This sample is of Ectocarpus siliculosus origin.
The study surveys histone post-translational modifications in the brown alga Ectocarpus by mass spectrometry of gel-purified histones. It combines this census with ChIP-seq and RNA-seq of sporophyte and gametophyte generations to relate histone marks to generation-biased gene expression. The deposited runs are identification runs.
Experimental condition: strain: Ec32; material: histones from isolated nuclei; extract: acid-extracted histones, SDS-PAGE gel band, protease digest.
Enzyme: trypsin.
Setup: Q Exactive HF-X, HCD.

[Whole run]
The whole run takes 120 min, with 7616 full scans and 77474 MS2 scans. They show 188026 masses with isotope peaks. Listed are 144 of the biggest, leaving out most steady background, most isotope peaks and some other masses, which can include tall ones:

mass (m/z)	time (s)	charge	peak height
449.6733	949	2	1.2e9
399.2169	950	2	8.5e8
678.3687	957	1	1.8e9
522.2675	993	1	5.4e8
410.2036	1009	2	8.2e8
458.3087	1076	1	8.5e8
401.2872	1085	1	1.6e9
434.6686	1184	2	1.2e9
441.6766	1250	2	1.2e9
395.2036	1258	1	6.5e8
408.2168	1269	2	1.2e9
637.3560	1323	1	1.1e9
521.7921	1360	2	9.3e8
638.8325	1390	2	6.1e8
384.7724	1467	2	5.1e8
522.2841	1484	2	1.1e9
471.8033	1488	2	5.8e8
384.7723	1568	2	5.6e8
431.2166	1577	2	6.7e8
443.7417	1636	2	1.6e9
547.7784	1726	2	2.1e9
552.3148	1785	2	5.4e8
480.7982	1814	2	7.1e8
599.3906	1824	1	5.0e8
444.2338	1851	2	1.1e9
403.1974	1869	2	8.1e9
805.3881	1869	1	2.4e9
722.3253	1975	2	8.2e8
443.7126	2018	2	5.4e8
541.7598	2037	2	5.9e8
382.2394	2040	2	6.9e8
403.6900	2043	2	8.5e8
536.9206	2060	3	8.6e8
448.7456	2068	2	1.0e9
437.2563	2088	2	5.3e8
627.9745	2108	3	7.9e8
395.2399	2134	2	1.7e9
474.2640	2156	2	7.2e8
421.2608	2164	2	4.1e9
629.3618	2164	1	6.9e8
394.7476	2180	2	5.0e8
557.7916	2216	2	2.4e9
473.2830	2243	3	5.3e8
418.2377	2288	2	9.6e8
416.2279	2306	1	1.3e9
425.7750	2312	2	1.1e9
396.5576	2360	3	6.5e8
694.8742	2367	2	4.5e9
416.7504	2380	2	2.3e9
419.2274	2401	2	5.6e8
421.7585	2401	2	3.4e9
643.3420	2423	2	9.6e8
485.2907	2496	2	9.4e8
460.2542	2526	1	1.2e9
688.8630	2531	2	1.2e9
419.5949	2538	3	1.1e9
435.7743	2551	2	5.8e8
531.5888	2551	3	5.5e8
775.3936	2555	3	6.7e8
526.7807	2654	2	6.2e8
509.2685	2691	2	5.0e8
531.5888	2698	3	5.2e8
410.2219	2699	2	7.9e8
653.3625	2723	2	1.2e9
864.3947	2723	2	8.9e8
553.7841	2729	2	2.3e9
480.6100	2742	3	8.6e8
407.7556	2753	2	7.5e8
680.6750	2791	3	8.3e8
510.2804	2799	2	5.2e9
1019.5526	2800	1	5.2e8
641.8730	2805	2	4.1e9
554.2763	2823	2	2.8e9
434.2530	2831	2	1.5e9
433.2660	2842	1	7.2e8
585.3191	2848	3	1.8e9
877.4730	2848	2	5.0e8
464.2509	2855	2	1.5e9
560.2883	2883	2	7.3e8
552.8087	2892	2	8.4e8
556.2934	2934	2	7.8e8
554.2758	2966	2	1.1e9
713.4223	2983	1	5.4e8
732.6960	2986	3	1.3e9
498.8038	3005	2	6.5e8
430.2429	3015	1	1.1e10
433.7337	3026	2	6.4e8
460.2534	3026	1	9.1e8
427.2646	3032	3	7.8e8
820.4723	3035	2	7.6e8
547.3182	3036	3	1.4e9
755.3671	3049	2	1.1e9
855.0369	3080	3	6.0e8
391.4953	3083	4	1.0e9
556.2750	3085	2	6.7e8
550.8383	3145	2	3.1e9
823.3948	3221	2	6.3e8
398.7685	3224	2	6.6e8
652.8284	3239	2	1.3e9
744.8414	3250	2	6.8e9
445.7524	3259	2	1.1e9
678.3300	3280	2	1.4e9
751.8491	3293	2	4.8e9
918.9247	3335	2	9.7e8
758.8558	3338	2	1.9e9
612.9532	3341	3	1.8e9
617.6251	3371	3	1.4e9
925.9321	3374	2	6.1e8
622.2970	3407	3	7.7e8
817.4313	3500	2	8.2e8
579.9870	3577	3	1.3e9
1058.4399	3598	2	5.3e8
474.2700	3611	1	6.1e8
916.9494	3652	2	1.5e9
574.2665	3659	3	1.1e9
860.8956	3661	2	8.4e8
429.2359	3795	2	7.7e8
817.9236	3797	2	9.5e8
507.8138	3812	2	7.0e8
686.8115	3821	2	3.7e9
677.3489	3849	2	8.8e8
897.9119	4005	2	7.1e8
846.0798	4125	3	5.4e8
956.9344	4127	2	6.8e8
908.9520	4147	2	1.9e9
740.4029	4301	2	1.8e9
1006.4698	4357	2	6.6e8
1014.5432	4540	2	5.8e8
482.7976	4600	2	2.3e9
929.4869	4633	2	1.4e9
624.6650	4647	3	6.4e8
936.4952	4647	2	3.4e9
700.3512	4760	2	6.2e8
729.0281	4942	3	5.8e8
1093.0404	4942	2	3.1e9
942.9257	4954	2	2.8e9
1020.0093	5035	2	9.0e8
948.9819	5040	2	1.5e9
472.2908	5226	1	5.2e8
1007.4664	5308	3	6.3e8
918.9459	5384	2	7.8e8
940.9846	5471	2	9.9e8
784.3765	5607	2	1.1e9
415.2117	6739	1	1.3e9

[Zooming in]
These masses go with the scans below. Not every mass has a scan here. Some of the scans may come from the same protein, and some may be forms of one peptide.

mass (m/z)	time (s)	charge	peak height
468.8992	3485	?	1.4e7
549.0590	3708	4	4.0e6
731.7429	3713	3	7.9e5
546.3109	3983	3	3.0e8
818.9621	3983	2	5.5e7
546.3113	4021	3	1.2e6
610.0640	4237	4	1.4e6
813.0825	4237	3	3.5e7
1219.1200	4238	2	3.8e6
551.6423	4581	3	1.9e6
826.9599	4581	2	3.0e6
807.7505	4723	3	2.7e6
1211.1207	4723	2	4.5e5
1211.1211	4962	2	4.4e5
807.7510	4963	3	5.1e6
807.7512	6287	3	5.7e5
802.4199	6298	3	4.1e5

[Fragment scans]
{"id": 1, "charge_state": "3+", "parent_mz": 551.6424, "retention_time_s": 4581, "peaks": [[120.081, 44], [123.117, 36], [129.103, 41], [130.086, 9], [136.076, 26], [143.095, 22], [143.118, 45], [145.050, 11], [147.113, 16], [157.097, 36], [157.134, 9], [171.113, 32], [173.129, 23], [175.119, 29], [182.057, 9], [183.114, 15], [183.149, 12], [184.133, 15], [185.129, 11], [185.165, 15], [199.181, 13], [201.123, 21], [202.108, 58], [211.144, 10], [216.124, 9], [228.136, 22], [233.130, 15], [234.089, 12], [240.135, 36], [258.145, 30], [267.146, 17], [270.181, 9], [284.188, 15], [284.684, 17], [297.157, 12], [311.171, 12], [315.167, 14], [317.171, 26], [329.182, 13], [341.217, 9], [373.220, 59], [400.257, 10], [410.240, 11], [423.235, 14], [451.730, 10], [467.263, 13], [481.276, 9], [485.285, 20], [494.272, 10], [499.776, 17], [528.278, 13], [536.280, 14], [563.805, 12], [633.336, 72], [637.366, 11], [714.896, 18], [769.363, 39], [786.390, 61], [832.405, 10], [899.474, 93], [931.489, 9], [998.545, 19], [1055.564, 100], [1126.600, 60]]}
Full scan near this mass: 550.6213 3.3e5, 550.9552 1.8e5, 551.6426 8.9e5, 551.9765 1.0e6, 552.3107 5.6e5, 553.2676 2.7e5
Annotated peaks:
| m/z | ion |
|---|---|
| 175.119 | y1 +R |
| 373.220 | y3 +PT |
| 536.280 | y4 +Y |
| 633.336 | y5 +P |
| 317.171 | y5^2 |
| 786.390 | y6 +H(+15.99) |
| 899.474 | y7 +I |
| 998.545 | y8 +V |
| 499.776 | y8^2 |
| 1055.564 | y9 +G |
| 1126.600 | y10 +A |
| 563.805 | y10^2 |
| 157.097 | b2 +VG |
| 270.181 | b3 +L |
| 769.363 | y6-NH3 |
| 637.366 | b8-H2O |
| 129.103 | a2 |
| 143.118 | int(GL-CO) |
| 157.134 | int(LA-CO) |
| 171.113 | int(GL) |
| 173.129 | int(SL-CO) |
| 183.114 | int(SL-H2O) |
| 185.129 | int(LA) |
| 201.123 | int(SL) |
| 228.136 | int(GLG) |
| 240.135 | int(LGS-H2O) |
| 258.145 | int(LGS) |
| 267.146 | int(IH(+15.99)) |
| 315.167 | int(GLGS) |
| 329.182 | int(GSLA) |
| 341.217 | int(LAGV) |
| 423.235 | int(GVIH(+15.99)) |
| 136.076 | imm(Y) |
Call: VGLGSLAGVIH(+15.99)PYPTR (confidence 90%)
From: Mercuric reductase A (Esi_0098_0083, D7G9I3)

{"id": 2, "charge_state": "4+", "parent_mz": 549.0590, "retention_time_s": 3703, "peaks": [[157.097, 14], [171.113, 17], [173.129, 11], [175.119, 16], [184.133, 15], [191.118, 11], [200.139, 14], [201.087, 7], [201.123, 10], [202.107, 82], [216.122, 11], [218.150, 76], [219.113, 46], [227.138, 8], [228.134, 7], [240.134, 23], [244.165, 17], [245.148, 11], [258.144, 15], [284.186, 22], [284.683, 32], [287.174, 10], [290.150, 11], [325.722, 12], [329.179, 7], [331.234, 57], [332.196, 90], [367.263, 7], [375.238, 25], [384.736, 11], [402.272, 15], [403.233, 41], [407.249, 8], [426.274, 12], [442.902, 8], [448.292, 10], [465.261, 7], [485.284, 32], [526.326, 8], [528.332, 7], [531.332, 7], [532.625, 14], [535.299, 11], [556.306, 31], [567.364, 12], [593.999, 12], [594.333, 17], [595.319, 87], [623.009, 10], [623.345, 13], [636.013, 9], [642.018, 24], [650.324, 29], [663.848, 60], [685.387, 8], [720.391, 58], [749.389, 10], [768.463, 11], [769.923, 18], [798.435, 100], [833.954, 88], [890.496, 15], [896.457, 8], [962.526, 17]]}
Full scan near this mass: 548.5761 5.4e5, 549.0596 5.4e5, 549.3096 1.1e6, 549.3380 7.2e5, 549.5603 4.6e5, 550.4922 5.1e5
Relative to scan 1, the neutral mass is about 540.30 Da heavier. Shared peaks include scan 1's b2 and y1. Shifted by that mass, divided by the ion's charge: scan 1's y8^2 to 769.923 (y13^2 here), y10^2 to 833.954 (y15^2 here).
Annotated peaks:
| m/z | ion |
|---|---|
| 175.119 | y1 +R |
| 375.238 | y3 +SI |
| 465.261 | y8^2 |
| 595.319 | y10^2 +PY |
| 663.848 | y11^2 +H |
| 442.902 | y11^3 |
| 720.391 | y12^2 +I |
| 769.923 | y13^2 +V |
| 798.435 | y14^2 +G |
| 532.625 | y14^3 |
| 833.954 | y15^2 +A |
| 556.306 | y15^3 |
| 890.496 | y16^2 +L |
| 593.999 | y16^3 |
| 623.009 | y17^3 +S |
| 962.526 | y18^2 +G |
| 642.018 | y18^3 |
| 157.097 | b2 +VG |
| 636.013 | b19^3 |
| 171.113 | int(GL) |
| 173.129 | int(SL-CO) |
| 201.087 | int(AE) |
| 201.123 | int(SL) |
| 228.134 | int(GLG) |
| 240.134 | int(LGS-H2O) |
| 258.144 | int(LGS) |
| 329.179 | int(GSLA) |
| 594.333 | y16^3+i |
| 623.345 | y17^3+i |
Call: VGLGSLAGVIHPYPTRAESIR (confidence 99%)
From: Mercuric reductase A (Esi_0098_0083, D7G9I3)

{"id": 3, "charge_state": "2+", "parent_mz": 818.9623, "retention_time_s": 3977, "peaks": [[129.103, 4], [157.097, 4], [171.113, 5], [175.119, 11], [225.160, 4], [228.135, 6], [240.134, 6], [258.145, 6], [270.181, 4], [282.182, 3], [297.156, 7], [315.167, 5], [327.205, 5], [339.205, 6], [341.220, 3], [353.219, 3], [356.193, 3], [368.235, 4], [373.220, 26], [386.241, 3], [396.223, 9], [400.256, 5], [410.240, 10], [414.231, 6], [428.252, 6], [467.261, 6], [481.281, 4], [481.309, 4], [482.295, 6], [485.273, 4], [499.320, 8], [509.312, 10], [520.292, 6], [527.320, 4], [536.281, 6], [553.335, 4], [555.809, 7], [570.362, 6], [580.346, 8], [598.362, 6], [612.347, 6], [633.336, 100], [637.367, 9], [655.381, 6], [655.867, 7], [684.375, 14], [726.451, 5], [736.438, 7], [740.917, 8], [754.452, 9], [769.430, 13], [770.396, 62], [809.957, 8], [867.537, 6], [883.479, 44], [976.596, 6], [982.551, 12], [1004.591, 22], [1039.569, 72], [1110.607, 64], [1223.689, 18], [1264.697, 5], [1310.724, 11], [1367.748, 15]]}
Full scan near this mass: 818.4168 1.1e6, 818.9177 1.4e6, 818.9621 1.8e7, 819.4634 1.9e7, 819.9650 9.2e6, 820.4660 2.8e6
Compared with scan 1, the neutral mass is about 16.00 Da lighter. Shared peaks include scan 1's b2, b3, y1, y3, y4 and y5. Moved by the same mass: scan 1's y6 to 770.396, y7 to 883.479, y8 to 982.551, y9 to 1039.569, y10 to 1110.607.
Annotated peaks:
| m/z | ion |
|---|---|
| 175.119 | y1 +R |
| 373.220 | y3 +PT |
| 536.281 | y4 +Y |
| 633.336 | y5 +P |
| 770.396 | y6 +H |
| 883.479 | y7 +I |
| 982.551 | y8 +V |
| 1039.569 | y9 +G |
| 520.292 | y9^2 |
| 1110.607 | y10 +A |
| 555.809 | y10^2 |
| 1223.689 | y11 +L |
| 612.347 | y11^2 |
| 1310.724 | y12 +S |
| 655.867 | y12^2 |
| 1367.748 | y13 +G |
| 684.375 | y13^2 |
| 740.917 | y14^2 +L |
| 769.430 | y15^2 +G |
| 157.097 | b2 +VG |
| 270.181 | b3 +L |
| 327.205 | b4 +G |
| 414.231 | b5 +S |
| 527.320 | b6 +L |
| 598.362 | b7 +A |
| 655.381 | b8 +G |
| 754.452 | b9 +V |
| 867.537 | b10 +I |
| 1004.591 | b11 +H |
| 1264.697 | b13 +PY |
| 356.193 | y3-NH3 |
| 396.223 | b5-H2O |
| 509.312 | b6-H2O |
| 580.346 | b7-H2O |
| 637.367 | b8-H2O |
| 736.438 | b9-H2O |
| 129.103 | a2 |
| 386.241 | a5 |
| 570.362 | a7 |
| 726.451 | a9 |
| 976.596 | a11 |
| 809.957 | p-H2O^2 |
| 171.113 | int(GL) |
| 228.135 | int(GLG) |
| 240.134 | int(LGS-H2O) |
| 258.145 | int(LGS) |
| 315.167 | int(GLGS) |
| 341.220 | int(LAGV) |
Call: VGLGSLAGVIHPYPTR (confidence 99%)
From: Mercuric reductase A (Esi_0098_0083, D7G9I3)

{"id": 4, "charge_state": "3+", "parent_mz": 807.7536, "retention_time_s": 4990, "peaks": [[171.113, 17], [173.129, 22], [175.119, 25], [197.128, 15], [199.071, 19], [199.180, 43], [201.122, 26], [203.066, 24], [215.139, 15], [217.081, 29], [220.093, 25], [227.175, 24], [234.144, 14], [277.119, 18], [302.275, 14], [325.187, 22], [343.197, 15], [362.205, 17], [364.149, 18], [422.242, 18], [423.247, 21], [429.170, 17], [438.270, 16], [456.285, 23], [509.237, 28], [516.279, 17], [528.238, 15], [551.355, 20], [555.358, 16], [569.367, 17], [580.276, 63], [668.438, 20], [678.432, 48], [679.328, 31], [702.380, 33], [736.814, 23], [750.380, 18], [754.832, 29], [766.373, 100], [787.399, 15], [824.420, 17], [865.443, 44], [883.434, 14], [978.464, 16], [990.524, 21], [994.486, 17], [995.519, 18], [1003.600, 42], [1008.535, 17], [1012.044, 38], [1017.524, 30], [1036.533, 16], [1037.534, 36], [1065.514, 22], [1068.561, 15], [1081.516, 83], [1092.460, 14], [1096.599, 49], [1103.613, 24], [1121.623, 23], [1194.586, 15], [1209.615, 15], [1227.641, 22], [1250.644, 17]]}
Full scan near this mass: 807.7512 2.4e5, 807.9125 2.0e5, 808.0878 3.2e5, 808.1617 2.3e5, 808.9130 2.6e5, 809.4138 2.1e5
Annotated peaks:
| m/z | ion |
|---|---|
| 234.144 | y2 +SK |
| 362.205 | y3 +Q |
| 509.237 | y4 +M(+15.99) |
| 580.276 | y5 +A |
| 766.373 | y7 +SV |
| 865.443 | y8 +V |
| 994.486 | y9 +E |
| 1081.516 | y10 +S |
| 1194.586 | y11 +I |
| 227.175 | b2 +II |
| 456.285 | b5 +GAT |
| 569.367 | b6 +I |
| 668.438 | b7 +V |
| 1096.599 | b13 |
| 1227.641 | b14 +M |
| 516.279 | y5-CH4SO |
| 702.380 | y7-CH4SO |
| 1017.524 | y10-CH4SO |
| 438.270 | b5-H2O |
| 551.355 | b6-H2O |
| 1209.615 | b14-H2O |
| 199.180 | a2 |
| 343.197 | int(IGAT) |
Call: IIGATIVGAGAGDMISEVSVAM(+15.99)QSK (confidence 99%)
From: Mercuric reductase A (Esi_0098_0083, D7G9I3)

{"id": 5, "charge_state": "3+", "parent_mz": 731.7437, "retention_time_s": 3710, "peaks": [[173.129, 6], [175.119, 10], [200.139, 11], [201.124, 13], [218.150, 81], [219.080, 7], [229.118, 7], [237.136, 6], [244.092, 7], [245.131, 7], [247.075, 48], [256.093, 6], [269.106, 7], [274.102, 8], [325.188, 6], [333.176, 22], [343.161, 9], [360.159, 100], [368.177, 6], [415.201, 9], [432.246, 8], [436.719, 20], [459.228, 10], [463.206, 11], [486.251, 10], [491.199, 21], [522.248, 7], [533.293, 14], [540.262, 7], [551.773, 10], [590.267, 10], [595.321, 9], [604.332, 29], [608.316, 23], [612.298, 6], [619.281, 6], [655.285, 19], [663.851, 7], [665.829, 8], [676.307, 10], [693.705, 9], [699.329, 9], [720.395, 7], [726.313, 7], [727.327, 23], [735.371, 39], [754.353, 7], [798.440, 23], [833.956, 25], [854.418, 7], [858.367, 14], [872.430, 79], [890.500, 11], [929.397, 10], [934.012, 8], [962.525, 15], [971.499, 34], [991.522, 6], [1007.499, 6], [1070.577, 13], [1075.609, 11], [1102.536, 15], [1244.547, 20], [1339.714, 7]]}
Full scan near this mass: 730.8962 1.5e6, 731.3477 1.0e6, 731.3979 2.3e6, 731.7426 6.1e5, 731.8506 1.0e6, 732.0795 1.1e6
The same neutral mass as scan 2, at another charge and at about the same time. Recurring here: scan 2's y1, y10^2, y11^2, y12^2, y14^2, y15^2, y16^2 and y18^2.
Annotated peaks:
| m/z | ion |
|---|---|
| 175.119 | y1 +R |
| 595.321 | y10^2 |
| 663.851 | y11^2 +H |
| 720.395 | y12^2 +I |
| 798.440 | y14^2 +GV |
| 833.956 | y15^2 +A |
| 890.500 | y16^2 +L |
| 934.012 | y17^2 +S |
| 962.525 | y18^2 +G |
Call: VGLGSLAGVIHPYPTRAESIR (confidence 90%)
From: Mercuric reductase A (Esi_0098_0083, D7G9I3)

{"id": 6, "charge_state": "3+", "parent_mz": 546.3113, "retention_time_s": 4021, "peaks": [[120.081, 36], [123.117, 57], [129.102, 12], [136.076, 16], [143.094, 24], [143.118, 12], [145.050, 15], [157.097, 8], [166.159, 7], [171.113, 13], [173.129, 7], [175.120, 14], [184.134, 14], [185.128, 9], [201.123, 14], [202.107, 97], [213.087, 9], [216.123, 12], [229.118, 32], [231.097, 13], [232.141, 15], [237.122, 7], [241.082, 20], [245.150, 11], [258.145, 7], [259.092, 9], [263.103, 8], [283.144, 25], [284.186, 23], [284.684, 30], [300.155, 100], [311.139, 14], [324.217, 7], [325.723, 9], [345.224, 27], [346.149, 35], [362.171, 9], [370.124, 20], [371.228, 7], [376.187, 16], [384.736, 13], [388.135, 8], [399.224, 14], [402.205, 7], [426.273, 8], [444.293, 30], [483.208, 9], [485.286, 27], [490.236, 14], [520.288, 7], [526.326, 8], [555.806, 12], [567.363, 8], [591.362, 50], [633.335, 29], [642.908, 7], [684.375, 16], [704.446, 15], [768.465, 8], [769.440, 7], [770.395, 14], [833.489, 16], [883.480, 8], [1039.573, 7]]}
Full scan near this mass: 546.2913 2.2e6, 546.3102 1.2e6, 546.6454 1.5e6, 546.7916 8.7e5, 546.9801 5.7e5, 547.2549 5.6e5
Same neutral mass as scan 3, in a different charge state. The peaks in common include scan 3's y1, y5, y6, y7, y9, y9^2, y10^2 and y13^2.
Annotated peaks:
| m/z | ion |
|---|---|
| 175.120 | y1 +R |
| 633.335 | y5 |
| 770.395 | y6 +H |
| 883.480 | y7 +I |
| 1039.573 | y9 +GV |
| 520.288 | y9^2 |
| 555.806 | y10^2 +A |
| 684.375 | y13^2 +GSL |
| 157.097 | b2 +VG |
| 129.102 | a2 |
| 136.076 | imm(Y) |
Call: VGLGSLAGVIHPYPTR (confidence 90%)
From: Mercuric reductase A (Esi_0098_0083, D7G9I3)
Probable second peptide in the scan: EEELFVLGR (2+), giving y2 232.141, b2 259.092, y3 345.224, b3 388.135, y4 444.293, y5 591.362, y6 704.446, y7 833.489

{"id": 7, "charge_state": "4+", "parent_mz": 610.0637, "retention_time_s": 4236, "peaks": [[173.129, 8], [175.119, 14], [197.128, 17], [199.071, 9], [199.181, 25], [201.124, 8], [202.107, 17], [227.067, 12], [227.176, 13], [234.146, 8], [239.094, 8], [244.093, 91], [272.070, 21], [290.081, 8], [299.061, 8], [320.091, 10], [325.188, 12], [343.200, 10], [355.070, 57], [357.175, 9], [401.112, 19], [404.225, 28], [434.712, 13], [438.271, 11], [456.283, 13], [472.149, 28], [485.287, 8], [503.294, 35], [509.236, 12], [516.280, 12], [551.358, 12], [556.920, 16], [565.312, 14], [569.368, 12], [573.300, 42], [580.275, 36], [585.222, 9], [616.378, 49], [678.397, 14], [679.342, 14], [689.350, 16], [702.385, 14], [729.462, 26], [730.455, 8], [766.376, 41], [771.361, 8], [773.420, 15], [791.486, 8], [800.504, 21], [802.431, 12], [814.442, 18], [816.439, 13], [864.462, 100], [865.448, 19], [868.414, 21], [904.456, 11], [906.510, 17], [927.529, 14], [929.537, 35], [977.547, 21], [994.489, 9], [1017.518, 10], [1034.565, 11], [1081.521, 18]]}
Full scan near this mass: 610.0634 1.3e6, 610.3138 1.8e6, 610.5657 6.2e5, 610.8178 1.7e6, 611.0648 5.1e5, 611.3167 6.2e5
Relative to scan 4, this peptide measures about 15.99 Da heavier. The peaks in common include that scan's b6, y2, y4, y5, y7, y8, y9 and y10.
Annotated peaks:
| m/z | ion |
|---|---|
| 234.146 | y2 +SK |
| 509.236 | y4 +M(+15.99)Q |
| 580.275 | y5 +A |
| 679.342 | y6 +V |
| 766.376 | y7 +S |
| 865.448 | y8 +V |
| 994.489 | y9 +E |
| 1081.521 | y10 +S |
| 227.176 | b2 +II |
| 456.283 | b5 +GAT |
| 569.368 | b6 +I |
| 516.280 | y5-CH4SO |
| 1017.518 | y10-CH4SO |
| 438.271 | b5-H2O |
| 551.358 | b6-H2O |
| 199.181 | a2 |
Call: IIGATIVGAGAGDM(+15.99)ISEVSVAM(+15.99)QSK (confidence 90%)
From: Mercuric reductase A (Esi_0098_0083, D7G9I3)
Probable second peptide in the scan: DAGADLLLNYR (2+), giving y1 175.119, b3 244.093, y4 565.312, y5 678.397, y7 906.510, y8 977.547, y9 1034.565

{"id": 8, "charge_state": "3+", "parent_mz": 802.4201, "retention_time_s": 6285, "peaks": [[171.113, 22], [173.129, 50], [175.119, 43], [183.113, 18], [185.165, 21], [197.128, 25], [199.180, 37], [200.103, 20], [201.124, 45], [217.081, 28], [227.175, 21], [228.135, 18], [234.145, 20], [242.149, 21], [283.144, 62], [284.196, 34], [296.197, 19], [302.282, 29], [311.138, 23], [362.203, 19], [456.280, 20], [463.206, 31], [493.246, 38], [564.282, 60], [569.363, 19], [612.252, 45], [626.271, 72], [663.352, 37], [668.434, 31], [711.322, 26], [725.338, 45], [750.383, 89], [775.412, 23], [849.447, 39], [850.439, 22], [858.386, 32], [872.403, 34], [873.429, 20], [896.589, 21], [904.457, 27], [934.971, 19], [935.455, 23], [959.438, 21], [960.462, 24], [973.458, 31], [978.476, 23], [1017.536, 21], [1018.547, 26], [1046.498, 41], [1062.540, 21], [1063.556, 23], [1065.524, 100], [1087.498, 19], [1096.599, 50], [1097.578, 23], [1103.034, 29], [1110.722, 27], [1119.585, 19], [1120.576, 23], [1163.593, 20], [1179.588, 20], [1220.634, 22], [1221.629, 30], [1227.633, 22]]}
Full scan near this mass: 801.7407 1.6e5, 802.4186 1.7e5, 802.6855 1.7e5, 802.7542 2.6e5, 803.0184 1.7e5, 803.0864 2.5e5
Relative to scan 4, this peptide measures about 16.00 Da lighter. The peaks in common include that scan's b2, b5, b6, b7, b13, b14, y2 and y3. Shifted by that mass: that scan's y4 to 493.246, y5 to 564.282, y7 to 750.383, y8 to 849.447, y9 to 978.476.
Annotated peaks:
| m/z | ion |
|---|---|
| 234.145 | y2 +SK |
| 362.203 | y3 +Q |
| 493.246 | y4 +M |
| 564.282 | y5 +A |
| 663.352 | y6 +V |
| 750.383 | y7 +S |
| 849.447 | y8 +V |
| 978.476 | y9 +E |
| 1065.524 | y10 +S |
| 227.175 | b2 +II |
| 284.196 | b3 +G |
| 456.280 | b5 +AT |
| 569.363 | b6 +I |
| 668.434 | b7 +V |
| 1096.599 | b13 |
| 1227.633 | b14 +M |
| 199.180 | a2 |
| 200.103 | int(AGA) |
| 228.135 | int(VGA) |
| 242.149 | int(IGA) |
Call: IIGATIVGAGAGDMISEVSVAMQSK (confidence 99%)
From: Mercuric reductase A (Esi_0098_0083, D7G9I3)

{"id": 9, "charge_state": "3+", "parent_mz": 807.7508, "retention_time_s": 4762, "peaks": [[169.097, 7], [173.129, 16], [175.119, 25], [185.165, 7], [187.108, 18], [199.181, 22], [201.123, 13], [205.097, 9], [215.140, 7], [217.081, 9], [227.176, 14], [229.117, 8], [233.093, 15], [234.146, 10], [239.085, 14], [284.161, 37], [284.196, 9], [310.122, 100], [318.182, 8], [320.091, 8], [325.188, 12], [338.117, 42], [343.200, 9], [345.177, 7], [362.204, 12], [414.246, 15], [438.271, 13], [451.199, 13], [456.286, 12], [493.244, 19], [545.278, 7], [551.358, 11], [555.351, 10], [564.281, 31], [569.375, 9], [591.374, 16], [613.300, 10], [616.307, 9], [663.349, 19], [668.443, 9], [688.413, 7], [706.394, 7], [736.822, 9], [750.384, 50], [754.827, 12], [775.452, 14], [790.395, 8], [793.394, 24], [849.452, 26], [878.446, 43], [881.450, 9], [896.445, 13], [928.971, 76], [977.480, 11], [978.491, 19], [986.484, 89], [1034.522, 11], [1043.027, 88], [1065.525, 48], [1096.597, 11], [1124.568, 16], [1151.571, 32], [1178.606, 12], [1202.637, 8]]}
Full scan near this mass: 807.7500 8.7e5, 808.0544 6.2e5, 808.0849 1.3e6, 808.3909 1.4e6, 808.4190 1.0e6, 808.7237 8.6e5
Same precursor as scan 4, but 4 min earlier. A modification may sit on another residue here, which would move the fragments between the two sites. The peaks in common include that scan's b2, b5, b6, b7, b13, y2 and y3.
Annotated peaks:
| m/z | ion |
|---|---|
| 234.146 | y2 +SK |
| 362.204 | y3 +Q |
| 493.244 | y4 +M |
| 564.281 | y5 +A |
| 663.349 | y6 +V |
| 750.384 | y7 +S |
| 849.452 | y8 +V |
| 978.491 | y9 +E |
| 1065.525 | y10 +S |
| 1178.606 | y11 +I |
| 227.176 | b2 +II |
| 284.196 | b3 +G |
| 456.286 | b5 +AT |
| 569.375 | b6 +I |
| 668.443 | b7 +V |
| 1096.597 | b13 |
| 345.177 | y3-NH3 |
| 438.271 | b5-H2O |
| 551.358 | b6-H2O |
| 199.181 | a2 |
| 320.091 | int(GDM(+15.99)) |
| 343.200 | int(IGAT) |
Call: IIGATIVGAGAGDM(+15.99)ISEVSVAMQSK (confidence 99%)
From: Mercuric reductase A (Esi_0098_0083, D7G9I3)

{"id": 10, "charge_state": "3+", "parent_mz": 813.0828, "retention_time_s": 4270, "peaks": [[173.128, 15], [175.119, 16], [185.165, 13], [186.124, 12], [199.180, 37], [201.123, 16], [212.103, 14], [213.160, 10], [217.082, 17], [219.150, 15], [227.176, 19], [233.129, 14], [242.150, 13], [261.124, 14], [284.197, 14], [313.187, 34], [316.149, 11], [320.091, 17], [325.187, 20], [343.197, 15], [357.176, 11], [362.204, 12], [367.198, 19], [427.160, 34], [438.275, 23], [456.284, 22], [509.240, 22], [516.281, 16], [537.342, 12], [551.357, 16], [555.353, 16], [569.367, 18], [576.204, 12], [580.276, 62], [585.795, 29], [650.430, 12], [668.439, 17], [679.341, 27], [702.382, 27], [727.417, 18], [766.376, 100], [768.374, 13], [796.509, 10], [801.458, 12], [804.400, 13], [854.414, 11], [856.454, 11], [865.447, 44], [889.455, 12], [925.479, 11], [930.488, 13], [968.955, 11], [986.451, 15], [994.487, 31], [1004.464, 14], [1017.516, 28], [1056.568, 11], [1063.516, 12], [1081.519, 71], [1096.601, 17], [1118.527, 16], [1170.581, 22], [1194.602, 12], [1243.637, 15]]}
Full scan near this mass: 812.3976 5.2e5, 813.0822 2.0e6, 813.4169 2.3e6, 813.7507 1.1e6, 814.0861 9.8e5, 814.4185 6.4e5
Same neutral mass as scan 7, at another charge. Recurring here: that scan's b6, y4, y5, y6, y7, y8, y9 and y10.
Annotated peaks:
| m/z | ion |
|---|---|
| 362.204 | y3 +QSK |
| 509.240 | y4 +M(+15.99) |
| 580.276 | y5 +A |
| 679.341 | y6 +V |
| 766.376 | y7 +S |
| 865.447 | y8 +V |
| 994.487 | y9 +E |
| 1081.519 | y10 +S |
| 1194.602 | y11 +I |
| 227.176 | b2 +II |
| 284.197 | b3 +G |
| 456.284 | b5 +AT |
| 569.367 | b6 +I |
| 668.439 | b7 +V |
| 1096.601 | b13 |
| 1243.637 | b14 +M(+15.99) |
| 516.281 | y5-CH4SO |
| 702.382 | y7-CH4SO |
| 930.488 | y9-CH4SO |
| 1017.516 | y10-CH4SO |
| 1063.516 | y10-H2O |
| 438.275 | b5-H2O |
| 551.357 | b6-H2O |
| 650.430 | b7-H2O |
| 199.180 | a2 |
| 173.128 | int(IS-CO) |
| 185.165 | int(IV-CO) |
| 201.123 | int(IS) |
| 213.160 | int(IV) |
| 217.082 | int(SE) |
| 242.150 | int(IGA) |
| 316.149 | int(SEV) |
| 320.091 | int(GDM(+15.99)) |
| 343.197 | int(IGAT) |
Call: IIGATIVGAGAGDM(+15.99)ISEVSVAM(+15.99)QSK (confidence 99%)
From: Mercuric reductase A (Esi_0098_0083, D7G9I3)

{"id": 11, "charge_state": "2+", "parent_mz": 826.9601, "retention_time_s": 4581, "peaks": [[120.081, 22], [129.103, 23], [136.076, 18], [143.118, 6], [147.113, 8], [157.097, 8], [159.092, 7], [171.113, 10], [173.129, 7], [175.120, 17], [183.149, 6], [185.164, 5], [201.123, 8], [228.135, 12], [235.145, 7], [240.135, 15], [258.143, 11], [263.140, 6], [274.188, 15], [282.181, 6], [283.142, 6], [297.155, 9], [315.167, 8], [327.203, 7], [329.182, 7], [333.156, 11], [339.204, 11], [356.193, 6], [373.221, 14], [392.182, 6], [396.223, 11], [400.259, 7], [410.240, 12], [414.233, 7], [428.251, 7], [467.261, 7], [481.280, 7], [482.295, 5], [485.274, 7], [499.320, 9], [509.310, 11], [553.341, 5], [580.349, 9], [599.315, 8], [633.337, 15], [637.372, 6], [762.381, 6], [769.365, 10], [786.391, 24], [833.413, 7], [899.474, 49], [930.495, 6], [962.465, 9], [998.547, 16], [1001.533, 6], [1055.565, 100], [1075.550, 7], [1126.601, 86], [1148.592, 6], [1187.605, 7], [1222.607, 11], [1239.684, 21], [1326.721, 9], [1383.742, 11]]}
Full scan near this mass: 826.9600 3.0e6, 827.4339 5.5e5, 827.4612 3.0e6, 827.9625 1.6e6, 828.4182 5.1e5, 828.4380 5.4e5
The same neutral mass as scan 1, at another charge and at about the same time. The peaks in common include scan 1's y1, y3, y5, y6, y7, y8, y9 and y10.
Annotated peaks:
| m/z | ion |
|---|---|
| 175.120 | y1 +R |
| 373.221 | y3 +PT |
| 633.337 | y5 +PY |
| 786.391 | y6 +H(+15.99) |
| 899.474 | y7 +I |
| 998.547 | y8 +V |
| 1055.565 | y9 +G |
| 1126.601 | y10 +A |
| 1239.684 | y11 +L |
| 1326.721 | y12 +S |
| 1383.742 | y13 +G |
| 157.097 | b2 +VG |
| 327.203 | b4 +LG |
| 414.233 | b5 +S |
| 356.193 | y3-NH3 |
| 769.365 | y6-NH3 |
| 396.223 | b5-H2O |
| 509.310 | b6-H2O |
| 580.349 | b7-H2O |
| 637.372 | b8-H2O |
| 129.103 | a2 |
| 143.118 | int(GL-CO) |
| 171.113 | int(GL) |
| 173.129 | int(SL-CO) |
| 201.123 | int(SL) |
| 228.135 | int(GLG) |
| 240.135 | int(LGS-H2O) |
| 258.143 | int(LGS) |
| 315.167 | int(GLGS) |
| 329.182 | int(GSLA) |
| 136.076 | imm(Y) |
Call: VGLGSLAGVIH(+15.99)PYPTR (confidence 75%)
From: Mercuric reductase A (Esi_0098_0083, D7G9I3), if the peptide is right

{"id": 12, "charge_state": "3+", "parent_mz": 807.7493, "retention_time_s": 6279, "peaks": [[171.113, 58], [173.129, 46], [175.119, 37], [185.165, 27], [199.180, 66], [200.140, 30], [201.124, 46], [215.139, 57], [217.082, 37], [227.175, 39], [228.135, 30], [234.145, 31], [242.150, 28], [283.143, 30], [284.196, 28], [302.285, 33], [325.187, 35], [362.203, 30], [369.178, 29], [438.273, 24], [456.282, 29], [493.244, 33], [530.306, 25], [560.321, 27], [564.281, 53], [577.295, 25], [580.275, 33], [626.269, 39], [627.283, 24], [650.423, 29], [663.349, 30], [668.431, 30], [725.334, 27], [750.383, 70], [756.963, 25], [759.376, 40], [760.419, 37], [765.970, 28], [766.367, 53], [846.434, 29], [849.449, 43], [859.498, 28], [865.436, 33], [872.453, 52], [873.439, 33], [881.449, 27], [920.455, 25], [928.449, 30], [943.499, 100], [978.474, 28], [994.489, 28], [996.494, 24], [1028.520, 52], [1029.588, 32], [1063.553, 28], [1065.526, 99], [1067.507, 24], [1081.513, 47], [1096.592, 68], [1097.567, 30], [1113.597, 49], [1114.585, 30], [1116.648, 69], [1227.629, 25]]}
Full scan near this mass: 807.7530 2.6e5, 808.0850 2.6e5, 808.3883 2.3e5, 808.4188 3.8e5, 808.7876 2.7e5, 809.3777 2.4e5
Same precursor as scan 9, but 25 min later. Recurring here: scan 9's y2, y3, y4, y5, y6, y7, y8 and y10.
Annotated peaks:
| m/z | ion |
|---|---|
| 234.145 | y2 +SK |
| 362.203 | y3 +Q |
| 493.244 | y4 +M |
| 564.281 | y5 +A |
| 663.349 | y6 +V |
| 750.383 | y7 +S |
| 849.449 | y8 +V |
| 1065.526 | y10 +SE |
| 227.175 | b2 +II |
| 284.196 | b3 +G |
| 456.282 | b5 +AT |
| 668.431 | b7 +IV |
| 1096.592 | b13 |
| 438.273 | b5-H2O |
| 650.423 | b7-H2O |
| 199.180 | a2 |
| 228.135 | int(VGA) |
| 242.150 | int(IGA) |
Call: IIGATIVGAGAGDM(+15.99)ISEVSVAMQSK (confidence 95%)
From: Mercuric reductase A (Esi_0098_0083, D7G9I3)

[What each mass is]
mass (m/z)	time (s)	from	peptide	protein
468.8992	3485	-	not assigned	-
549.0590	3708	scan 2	VGLGSLAGVIHPYPTRAESIR	Mercuric reductase A (D7G9I3)
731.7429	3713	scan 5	VGLGSLAGVIHPYPTRAESIR	Mercuric reductase A (D7G9I3)
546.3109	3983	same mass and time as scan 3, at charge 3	VGLGSLAGVIHPYPTR	Mercuric reductase A (D7G9I3)
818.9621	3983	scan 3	VGLGSLAGVIHPYPTR	Mercuric reductase A (D7G9I3)
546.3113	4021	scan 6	VGLGSLAGVIHPYPTR	Mercuric reductase A (D7G9I3)
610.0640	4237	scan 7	IIGATIVGAGAGDM(+15.99)ISEVSVAM(+15.99)QSK	Mercuric reductase A (D7G9I3)
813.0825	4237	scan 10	IIGATIVGAGAGDM(+15.99)ISEVSVAM(+15.99)QSK	Mercuric reductase A (D7G9I3)
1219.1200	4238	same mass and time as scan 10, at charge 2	IIGATIVGAGAGDM(+15.99)ISEVSVAM(+15.99)QSK	Mercuric reductase A (D7G9I3)
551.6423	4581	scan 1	VGLGSLAGVIH(+15.99)PYPTR	Mercuric reductase A (D7G9I3)
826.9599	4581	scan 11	VGLGSLAGVIH(+15.99)PYPTR (uncertain)	Mercuric reductase A (D7G9I3), if the peptide is right
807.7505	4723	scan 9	IIGATIVGAGAGDM(+15.99)ISEVSVAMQSK	Mercuric reductase A (D7G9I3)
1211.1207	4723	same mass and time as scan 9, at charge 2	IIGATIVGAGAGDM(+15.99)ISEVSVAMQSK	Mercuric reductase A (D7G9I3)
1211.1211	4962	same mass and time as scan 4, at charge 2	IIGATIVGAGAGDMISEVSVAM(+15.99)QSK	Mercuric reductase A (D7G9I3)
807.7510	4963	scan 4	IIGATIVGAGAGDMISEVSVAM(+15.99)QSK	Mercuric reductase A (D7G9I3)
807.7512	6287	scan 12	IIGATIVGAGAGDM(+15.99)ISEVSVAMQSK	Mercuric reductase A (D7G9I3)
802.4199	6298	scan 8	IIGATIVGAGAGDMISEVSVAMQSK	Mercuric reductase A (D7G9I3)

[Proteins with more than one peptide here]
- Scans 1, 2, 3, 4, 5, 6, 7, 8, 9, 10 and 12: 3 peptides of Mercuric reductase A (Esi_0098_0083, D7G9I3). These scans cover residues 327-372 of its 399 residues. Scan 11 may belong here too.